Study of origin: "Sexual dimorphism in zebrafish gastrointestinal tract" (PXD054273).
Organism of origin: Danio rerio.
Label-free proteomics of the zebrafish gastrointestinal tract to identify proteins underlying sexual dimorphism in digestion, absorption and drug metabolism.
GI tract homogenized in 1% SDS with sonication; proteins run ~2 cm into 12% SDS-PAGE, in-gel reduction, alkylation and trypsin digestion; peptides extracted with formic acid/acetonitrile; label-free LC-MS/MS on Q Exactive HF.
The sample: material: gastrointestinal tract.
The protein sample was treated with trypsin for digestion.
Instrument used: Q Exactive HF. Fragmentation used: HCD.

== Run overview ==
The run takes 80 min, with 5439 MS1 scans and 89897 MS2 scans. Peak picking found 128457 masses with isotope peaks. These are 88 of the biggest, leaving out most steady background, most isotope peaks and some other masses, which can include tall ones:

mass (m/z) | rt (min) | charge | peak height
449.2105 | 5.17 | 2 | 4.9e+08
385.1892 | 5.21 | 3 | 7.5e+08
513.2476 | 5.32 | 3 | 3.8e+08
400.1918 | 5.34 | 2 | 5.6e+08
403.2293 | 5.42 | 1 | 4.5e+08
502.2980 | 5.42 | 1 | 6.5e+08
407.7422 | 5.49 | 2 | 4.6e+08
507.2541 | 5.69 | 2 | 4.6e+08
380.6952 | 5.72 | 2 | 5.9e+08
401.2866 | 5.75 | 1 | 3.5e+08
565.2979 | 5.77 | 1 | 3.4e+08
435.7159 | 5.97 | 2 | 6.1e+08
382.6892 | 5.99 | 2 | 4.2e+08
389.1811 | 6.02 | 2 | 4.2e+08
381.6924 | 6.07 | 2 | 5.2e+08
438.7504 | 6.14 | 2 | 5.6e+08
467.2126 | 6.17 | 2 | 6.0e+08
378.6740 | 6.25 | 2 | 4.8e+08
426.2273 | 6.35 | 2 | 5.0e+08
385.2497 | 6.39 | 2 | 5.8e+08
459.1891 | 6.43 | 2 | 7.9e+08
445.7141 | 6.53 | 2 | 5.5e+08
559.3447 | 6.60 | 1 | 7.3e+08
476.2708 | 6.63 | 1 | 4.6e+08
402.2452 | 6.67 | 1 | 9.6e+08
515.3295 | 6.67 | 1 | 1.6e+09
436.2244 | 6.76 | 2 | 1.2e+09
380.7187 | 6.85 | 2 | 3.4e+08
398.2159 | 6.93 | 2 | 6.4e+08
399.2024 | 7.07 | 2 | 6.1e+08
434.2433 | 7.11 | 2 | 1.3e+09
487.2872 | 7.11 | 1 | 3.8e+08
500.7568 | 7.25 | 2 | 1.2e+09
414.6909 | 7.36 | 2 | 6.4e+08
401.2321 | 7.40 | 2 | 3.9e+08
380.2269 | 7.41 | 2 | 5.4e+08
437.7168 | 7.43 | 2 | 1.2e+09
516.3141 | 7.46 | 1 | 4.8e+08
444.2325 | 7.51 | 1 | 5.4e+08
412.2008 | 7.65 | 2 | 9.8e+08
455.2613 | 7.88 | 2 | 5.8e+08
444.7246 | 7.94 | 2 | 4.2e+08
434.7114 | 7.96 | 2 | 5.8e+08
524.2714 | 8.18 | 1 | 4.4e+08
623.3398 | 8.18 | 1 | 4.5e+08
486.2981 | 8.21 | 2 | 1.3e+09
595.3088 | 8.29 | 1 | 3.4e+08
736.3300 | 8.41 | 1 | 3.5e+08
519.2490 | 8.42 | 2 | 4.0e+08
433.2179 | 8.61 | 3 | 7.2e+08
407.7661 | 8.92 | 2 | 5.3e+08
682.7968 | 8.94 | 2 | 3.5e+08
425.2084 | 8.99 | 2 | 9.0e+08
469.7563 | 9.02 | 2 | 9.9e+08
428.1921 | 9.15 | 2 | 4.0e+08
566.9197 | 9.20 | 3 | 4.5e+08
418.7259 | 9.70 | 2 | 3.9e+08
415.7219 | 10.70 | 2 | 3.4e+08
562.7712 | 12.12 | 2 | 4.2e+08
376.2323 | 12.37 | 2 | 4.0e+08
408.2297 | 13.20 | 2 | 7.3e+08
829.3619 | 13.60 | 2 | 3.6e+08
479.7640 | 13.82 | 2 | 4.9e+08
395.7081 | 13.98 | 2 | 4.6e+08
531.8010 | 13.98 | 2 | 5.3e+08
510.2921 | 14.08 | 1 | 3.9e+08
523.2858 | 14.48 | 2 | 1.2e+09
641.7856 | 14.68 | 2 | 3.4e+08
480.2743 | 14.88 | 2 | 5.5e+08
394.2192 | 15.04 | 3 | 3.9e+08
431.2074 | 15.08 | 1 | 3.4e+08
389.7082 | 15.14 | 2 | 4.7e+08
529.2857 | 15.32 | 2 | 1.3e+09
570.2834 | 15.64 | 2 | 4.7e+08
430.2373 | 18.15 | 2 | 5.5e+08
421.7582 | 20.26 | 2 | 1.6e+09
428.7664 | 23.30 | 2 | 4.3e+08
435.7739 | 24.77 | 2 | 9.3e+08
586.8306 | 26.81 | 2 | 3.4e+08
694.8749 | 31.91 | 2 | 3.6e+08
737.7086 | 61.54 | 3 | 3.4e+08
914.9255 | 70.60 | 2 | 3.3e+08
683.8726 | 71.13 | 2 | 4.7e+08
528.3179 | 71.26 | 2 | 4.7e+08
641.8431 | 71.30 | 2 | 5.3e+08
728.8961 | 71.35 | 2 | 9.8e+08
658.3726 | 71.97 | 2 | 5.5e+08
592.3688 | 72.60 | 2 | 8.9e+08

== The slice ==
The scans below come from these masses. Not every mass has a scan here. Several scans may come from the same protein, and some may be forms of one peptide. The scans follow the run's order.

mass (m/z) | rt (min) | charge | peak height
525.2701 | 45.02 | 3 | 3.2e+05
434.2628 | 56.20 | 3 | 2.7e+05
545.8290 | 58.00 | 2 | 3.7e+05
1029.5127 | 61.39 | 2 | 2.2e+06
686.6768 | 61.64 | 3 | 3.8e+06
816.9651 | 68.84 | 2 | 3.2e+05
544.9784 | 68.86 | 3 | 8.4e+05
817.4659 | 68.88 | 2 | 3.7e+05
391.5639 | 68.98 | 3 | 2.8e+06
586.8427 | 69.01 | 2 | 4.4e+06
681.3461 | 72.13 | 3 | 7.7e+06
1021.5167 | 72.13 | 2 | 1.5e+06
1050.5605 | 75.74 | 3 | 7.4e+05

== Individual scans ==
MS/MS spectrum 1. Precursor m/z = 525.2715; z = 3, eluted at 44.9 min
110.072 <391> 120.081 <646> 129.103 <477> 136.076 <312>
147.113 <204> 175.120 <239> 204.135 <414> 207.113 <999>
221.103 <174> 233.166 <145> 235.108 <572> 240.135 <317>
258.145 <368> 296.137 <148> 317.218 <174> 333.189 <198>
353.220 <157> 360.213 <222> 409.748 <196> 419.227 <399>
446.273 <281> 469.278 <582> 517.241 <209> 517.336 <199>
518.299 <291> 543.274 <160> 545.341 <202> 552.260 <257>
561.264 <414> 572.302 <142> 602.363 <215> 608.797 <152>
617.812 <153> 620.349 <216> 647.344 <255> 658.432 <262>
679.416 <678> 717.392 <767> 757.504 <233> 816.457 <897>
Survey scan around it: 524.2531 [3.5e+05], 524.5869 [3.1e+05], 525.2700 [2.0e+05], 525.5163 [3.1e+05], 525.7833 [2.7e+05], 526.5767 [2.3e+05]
Rank 1: NNIFHGSSAESILGK (confidence 90%)
Source protein: Microsomal triglyceride transfer protein large subunit (mttp, A0A0R4IVV0)
Ions assigned: immonium H at 110.072, immonium F at 120.081, y1-18 at 129.103, y1 at 147.113, y2 at 204.135, y3 at 317.218, y5 at 517.336, y11(2+) at 543.274

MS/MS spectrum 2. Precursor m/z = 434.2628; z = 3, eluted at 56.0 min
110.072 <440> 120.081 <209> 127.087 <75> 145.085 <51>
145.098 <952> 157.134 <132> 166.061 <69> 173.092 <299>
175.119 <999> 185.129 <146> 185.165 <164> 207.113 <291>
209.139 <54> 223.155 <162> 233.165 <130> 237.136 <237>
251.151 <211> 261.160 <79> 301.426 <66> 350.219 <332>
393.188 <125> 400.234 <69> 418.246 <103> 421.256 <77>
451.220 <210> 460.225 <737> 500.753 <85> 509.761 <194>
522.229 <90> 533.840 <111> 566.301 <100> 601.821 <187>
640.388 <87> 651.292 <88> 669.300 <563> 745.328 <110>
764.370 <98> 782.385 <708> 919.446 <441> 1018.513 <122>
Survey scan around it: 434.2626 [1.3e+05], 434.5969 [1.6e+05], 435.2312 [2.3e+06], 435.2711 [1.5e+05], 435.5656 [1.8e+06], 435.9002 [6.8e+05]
Rank 1: SFLTLVHSLRK (confidence 30%); other (confidence 70%)
Source protein: Microsomal triglyceride transfer protein large subunit (mttp, A0A0R4IVV0), if the peptide is right
Ions assigned: immonium H at 110.072, immonium F at 120.081, a2 at 207.113, y9(2+) at 533.840, y5 at 640.388

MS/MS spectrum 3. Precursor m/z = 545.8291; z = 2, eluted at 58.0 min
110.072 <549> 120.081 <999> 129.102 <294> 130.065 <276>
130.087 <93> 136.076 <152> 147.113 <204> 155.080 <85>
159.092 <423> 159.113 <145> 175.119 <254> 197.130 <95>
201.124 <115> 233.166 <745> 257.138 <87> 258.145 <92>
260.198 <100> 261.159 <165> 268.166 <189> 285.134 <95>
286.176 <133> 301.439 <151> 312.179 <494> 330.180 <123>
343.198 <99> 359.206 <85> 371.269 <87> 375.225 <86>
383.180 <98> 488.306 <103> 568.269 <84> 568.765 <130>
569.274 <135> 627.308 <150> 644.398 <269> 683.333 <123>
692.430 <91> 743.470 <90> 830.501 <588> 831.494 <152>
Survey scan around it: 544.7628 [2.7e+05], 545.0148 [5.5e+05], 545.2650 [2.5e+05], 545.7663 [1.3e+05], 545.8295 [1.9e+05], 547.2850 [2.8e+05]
Rank 1: FLSVGVIVEK (confidence 99%)
Source protein: Microsomal triglyceride transfer protein large subunit (mttp, A0A0R4IVV0)
Ions assigned: immonium F at 120.081, y1-18 at 129.102, y1-17 at 130.087, y1 at 147.113, LS internal at 201.124, a2 at 233.166, y2-18 at 258.145, b2 at 261.159, b3-18 at 330.180, SVGV internal at 343.198, y3 at 375.225, y4 at 488.306, y6 at 644.398, y7 at 743.470, y8 at 830.501

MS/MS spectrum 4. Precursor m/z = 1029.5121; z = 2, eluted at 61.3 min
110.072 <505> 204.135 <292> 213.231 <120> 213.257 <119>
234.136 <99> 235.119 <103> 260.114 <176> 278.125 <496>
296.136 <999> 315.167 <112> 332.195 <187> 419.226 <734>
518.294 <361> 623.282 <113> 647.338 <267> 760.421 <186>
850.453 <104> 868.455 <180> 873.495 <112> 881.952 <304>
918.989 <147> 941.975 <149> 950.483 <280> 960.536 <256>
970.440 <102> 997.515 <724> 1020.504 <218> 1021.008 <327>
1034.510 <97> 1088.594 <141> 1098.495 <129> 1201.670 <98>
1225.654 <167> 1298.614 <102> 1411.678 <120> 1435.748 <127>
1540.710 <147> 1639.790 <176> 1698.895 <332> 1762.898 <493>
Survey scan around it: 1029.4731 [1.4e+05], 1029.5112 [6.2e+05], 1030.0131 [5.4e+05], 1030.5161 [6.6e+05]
Rank 1: ASHPTESM[Oxidation]LQSLLEVSQGK (confidence 99%)
Source protein: Microsomal triglyceride transfer protein large subunit (mttp, A0A0R4IVV0)
Ions assigned: immonium H at 110.072, y2 at 204.135, HP internal at 235.119, b3-18 at 278.125, b3 at 296.136, y3-17 at 315.167, y3 at 332.195, y4 at 419.226, y5 at 518.294, b6 at 623.282, y6 at 647.338, y7 at 760.421, y8 at 873.495, y16(2+) at 881.952, y17-17(2+) at 941.975, y17(2+) at 950.483, y9 at 960.536, b9 at 970.440, prec-64(2+) at 997.515, prec-18(2+) at 1020.504, prec-17(2+) at 1021.008, y10 at 1088.594, b10 at 1098.495, y11 at 1201.670, b12 at 1298.614, b13 at 1411.678, y13 at 1435.748, b14 at 1540.710, b15 at 1639.790, y16-64 at 1698.895, y16 at 1762.898

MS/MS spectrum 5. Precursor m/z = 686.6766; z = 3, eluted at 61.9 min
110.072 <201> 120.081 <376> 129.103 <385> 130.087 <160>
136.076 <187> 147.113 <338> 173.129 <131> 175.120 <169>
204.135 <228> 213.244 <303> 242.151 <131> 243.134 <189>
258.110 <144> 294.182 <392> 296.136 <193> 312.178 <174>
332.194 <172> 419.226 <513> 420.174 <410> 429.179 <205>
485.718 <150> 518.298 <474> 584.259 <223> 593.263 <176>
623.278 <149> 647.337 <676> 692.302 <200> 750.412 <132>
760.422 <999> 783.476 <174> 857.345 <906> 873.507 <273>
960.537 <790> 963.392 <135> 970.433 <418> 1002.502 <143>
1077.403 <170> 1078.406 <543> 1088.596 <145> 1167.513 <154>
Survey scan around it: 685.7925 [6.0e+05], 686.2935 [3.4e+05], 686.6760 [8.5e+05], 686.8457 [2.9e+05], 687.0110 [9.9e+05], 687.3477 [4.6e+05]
Same neutral mass as scan 4, at another charge. The peaks in common include scan 4's y3, y4, y5, y6, y7, y8, y9 and y10.
Rank 1: ASHPTESM[Oxidation]LQSLLEVSQGK (confidence 99%)
Source protein: Microsomal triglyceride transfer protein large subunit (mttp, A0A0R4IVV0)
Ions assigned: immonium H at 110.072, y1-18 at 129.103, y1-17 at 130.087, y1 at 147.113, y2 at 204.135, LQ internal at 242.151, LE internal at 243.134, b3 at 296.136, y3 at 332.194, y4 at 419.226, b8-18(2+) at 420.174, b8(2+) at 429.179, b9(2+) at 485.718, y5 at 518.298, b11-18(2+) at 584.259, b11(2+) at 593.263, b6 at 623.278, y6 at 647.337, b7-18 at 692.302, y7 at 760.422, b8 at 857.345, y8 at 873.507, y9 at 960.537, b9 at 970.433, y10 at 1088.596, b11-18 at 1167.513

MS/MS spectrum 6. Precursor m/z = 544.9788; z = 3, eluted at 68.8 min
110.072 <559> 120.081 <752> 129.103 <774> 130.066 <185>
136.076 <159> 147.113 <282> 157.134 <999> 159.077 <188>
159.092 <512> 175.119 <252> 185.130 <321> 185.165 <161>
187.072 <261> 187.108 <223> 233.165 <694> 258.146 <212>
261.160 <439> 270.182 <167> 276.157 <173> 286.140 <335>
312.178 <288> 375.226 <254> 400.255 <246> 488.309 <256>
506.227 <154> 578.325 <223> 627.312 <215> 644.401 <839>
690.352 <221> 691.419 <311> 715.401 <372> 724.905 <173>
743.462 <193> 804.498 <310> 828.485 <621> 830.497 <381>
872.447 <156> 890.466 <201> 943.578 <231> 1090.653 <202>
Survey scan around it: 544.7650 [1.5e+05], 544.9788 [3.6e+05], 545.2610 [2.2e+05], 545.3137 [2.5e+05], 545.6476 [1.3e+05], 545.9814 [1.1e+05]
Relative to scan 3, this peptide measures about 542.27 Da heavier. Recurring here: that scan's y1, y3, y4, y6, y7 and y8.
Rank 1: ALDDKFLSVGVIVEK (confidence 99%)
Source protein: Microsomal triglyceride transfer protein large subunit (mttp, A0A0R4IVV0)
Ions assigned: immonium F at 120.081, y1-18 at 129.103, y1 at 147.113, a2 at 157.134, b2 at 185.130, SV internal at 187.108, FL-28 internal at 233.165, y2-18 at 258.146, FL internal at 261.160, GVI internal at 270.182, y2 at 276.157, y3 at 375.226, y4 at 488.309, DDKF internal at 506.227, y6 at 644.401, b6 at 690.352, y13(2+) at 724.905, y7 at 743.462, y8 at 830.497, b8-18 at 872.447, b8 at 890.466, y9 at 943.578, y10 at 1090.653

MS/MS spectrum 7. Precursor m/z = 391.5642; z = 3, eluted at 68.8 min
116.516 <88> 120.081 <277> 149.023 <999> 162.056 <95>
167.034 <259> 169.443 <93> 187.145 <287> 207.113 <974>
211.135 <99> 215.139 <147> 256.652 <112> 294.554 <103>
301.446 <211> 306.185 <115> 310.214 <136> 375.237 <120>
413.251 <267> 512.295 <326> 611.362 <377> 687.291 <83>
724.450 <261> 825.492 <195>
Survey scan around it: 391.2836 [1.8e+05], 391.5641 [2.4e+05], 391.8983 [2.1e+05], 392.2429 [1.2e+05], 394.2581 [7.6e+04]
Rank 1: SFLTLVHSLR (confidence 99%)
Source protein: Microsomal triglyceride transfer protein large subunit (mttp, A0A0R4IVV0)
Ions assigned: immonium F at 120.081, LT-28 internal at 187.145, a2 at 207.113, LT internal at 215.139, y4(2+) at 256.652, y5(2+) at 306.185, y3 at 375.237, y7(2+) at 413.251, y4 at 512.295, y5 at 611.362, y6 at 724.450, y7 at 825.492

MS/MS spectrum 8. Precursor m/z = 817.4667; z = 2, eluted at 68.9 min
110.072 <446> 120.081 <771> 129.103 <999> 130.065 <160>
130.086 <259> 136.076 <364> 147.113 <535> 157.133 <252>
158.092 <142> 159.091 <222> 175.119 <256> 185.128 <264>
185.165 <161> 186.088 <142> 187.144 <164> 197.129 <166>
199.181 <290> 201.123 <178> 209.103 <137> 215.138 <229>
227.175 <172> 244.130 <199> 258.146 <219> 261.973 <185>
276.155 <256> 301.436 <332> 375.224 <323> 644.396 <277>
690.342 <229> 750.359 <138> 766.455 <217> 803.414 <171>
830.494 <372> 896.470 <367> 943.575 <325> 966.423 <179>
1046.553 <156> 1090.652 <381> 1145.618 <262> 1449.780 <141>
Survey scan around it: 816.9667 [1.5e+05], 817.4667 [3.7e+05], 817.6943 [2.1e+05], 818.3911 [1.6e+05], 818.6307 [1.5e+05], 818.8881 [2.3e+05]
Rank 1: ALDDKFLSVGVIVEK selected as M+1 (confidence 99%)
Source protein: Microsomal triglyceride transfer protein large subunit (mttp, A0A0R4IVV0)
Ions assigned: immonium F at 120.081, y1-18 at 129.103, y1-17 at 130.086, y1 at 147.113, a2 at 157.133, b2 at 185.128, LS internal at 201.123, DK internal at 244.130, y2-18 at 258.146, y2 at 276.155, y3 at 375.224, y6 at 644.396, b6 at 690.342, b7 at 803.414, y8 at 830.494, y9 at 943.575, b10 at 1046.553, y10 at 1090.652, b11 at 1145.618

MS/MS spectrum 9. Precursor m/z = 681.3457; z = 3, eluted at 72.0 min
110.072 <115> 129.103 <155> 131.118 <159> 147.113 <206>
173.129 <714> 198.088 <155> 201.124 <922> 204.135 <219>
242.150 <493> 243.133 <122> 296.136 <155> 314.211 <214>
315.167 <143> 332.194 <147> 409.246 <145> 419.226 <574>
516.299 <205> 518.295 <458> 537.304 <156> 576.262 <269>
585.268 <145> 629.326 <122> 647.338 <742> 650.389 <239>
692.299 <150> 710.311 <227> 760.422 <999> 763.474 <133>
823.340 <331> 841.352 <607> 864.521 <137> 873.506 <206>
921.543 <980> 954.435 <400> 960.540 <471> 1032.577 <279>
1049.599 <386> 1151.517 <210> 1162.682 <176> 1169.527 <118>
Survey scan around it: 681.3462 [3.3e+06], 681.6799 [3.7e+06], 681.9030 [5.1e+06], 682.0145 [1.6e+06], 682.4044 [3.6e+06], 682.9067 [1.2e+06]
Relative to scan 5, this peptide measures about 15.99 Da lighter. The peaks in common include scan 5's y2, y3, y4, y5, y6, y7, y8 and y9. Shifted by that mass, divided by the ion's charge: that scan's b8 to 841.352, b9 to 954.435, b11(2+) to 585.268.
Rank 1: ASHPTESMLQSLLEVSQGK (confidence 99%)
Source protein: Microsomal triglyceride transfer protein large subunit (mttp, A0A0R4IVV0)
Ions assigned: immonium H at 110.072, y1-18 at 129.103, y1 at 147.113, SL-28 internal at 173.129, SL internal at 201.124, y2 at 204.135, LQ internal at 242.150, LE internal at 243.133, b3 at 296.136, y3-17 at 315.167, y3 at 332.194, y4 at 419.226, y5 at 518.295, b11-18(2+) at 576.262, b11(2+) at 585.268, y6-18 at 629.326, y6 at 647.338, b7-18 at 692.299, b7 at 710.311, y7 at 760.422, b8-18 at 823.340, b8 at 841.352, y8 at 873.506, b9 at 954.435, y9 at 960.540, b11-18 at 1151.517, b11 at 1169.527

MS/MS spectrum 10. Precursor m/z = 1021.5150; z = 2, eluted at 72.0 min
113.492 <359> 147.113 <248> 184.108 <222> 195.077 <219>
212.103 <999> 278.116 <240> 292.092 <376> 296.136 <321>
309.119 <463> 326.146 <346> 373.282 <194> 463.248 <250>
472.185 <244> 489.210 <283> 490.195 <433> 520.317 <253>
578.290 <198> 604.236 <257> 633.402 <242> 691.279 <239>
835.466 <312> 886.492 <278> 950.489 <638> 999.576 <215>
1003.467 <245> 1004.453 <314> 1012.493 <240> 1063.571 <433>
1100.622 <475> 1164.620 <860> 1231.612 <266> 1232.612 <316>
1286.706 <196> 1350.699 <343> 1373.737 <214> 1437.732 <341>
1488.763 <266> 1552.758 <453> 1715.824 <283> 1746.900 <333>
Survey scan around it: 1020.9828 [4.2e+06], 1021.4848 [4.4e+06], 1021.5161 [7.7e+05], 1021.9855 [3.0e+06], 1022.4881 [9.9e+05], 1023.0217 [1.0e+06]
Rank 1: SFSQSLNFNPHMRIHAR (confidence 30%); other (confidence 70%)
Ions assigned: prec-18(2+) at 1012.493, y12-17 at 1488.763

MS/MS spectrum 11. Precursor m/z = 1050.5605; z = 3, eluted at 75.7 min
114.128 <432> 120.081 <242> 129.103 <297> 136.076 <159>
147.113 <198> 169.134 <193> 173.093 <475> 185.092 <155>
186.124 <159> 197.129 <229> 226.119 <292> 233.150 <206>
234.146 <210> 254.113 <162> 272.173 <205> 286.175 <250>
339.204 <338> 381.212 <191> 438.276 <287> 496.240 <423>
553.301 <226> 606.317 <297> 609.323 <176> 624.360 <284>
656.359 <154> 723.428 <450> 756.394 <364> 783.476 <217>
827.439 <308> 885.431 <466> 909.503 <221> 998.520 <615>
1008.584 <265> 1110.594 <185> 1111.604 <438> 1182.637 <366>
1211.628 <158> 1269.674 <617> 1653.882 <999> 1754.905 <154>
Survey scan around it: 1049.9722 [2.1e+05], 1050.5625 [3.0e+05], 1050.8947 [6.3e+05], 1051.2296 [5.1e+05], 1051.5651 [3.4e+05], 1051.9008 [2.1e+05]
Rank 1: TALPQLVDAVTSAQTPSSLSAILEFLDFSK (confidence 99%)
Source protein: Microsomal triglyceride transfer protein large subunit (mttp, A0A0R4IVV0)
Ions assigned: immonium F at 120.081, y1-18 at 129.103, y1 at 147.113, b2 at 173.093, PS internal at 185.092, PQ internal at 226.119, y2 at 234.146, b3 at 286.175, LPQ internal at 339.204, y3 at 381.212, y4 at 496.240, PQLVD internal at 553.301, y5 at 609.323, b6 at 624.360, b7 at 723.428, y6 at 756.394, y15(2+) at 827.439, y7 at 885.431, b9 at 909.503, y8 at 998.520, b10 at 1008.584, y9 at 1111.604, y10 at 1182.637, y11 at 1269.674, y15 at 1653.882, y16 at 1754.905

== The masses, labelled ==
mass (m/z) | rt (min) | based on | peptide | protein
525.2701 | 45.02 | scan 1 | NNIFHGSSAESILGK | mttp
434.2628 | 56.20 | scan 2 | SFLTLVHSLRK (only a guess) | mttp, if the peptide is right
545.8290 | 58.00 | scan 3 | FLSVGVIVEK | mttp
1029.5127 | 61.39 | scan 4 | ASHPTESM[Oxidation]LQSLLEVSQGK | mttp
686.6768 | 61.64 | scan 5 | ASHPTESM[Oxidation]LQSLLEVSQGK | mttp
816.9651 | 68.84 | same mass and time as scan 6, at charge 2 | ALDDKFLSVGVIVEK | mttp
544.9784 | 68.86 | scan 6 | ALDDKFLSVGVIVEK | mttp
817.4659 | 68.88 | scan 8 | ALDDKFLSVGVIVEK selected as M+1 | mttp
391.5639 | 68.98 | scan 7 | SFLTLVHSLR | mttp
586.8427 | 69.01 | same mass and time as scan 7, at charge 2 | SFLTLVHSLR | mttp
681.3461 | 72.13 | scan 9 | ASHPTESMLQSLLEVSQGK | mttp
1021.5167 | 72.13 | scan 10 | SFSQSLNFNPHMRIHAR (only a guess) | -
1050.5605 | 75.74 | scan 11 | TALPQLVDAVTSAQTPSSLSAILEFLDFSK | mttp

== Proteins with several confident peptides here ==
- Scans 1, 3, 4, 5, 6, 7, 8, 9 and 11: 6 peptides of Microsomal triglyceride transfer protein large subunit (mttp, A0A0R4IVV0). These scans cover residues 97-111, 277-291, 326-335, 352-381 and 398-416 of its 884 residues. Scan 2 may belong here too.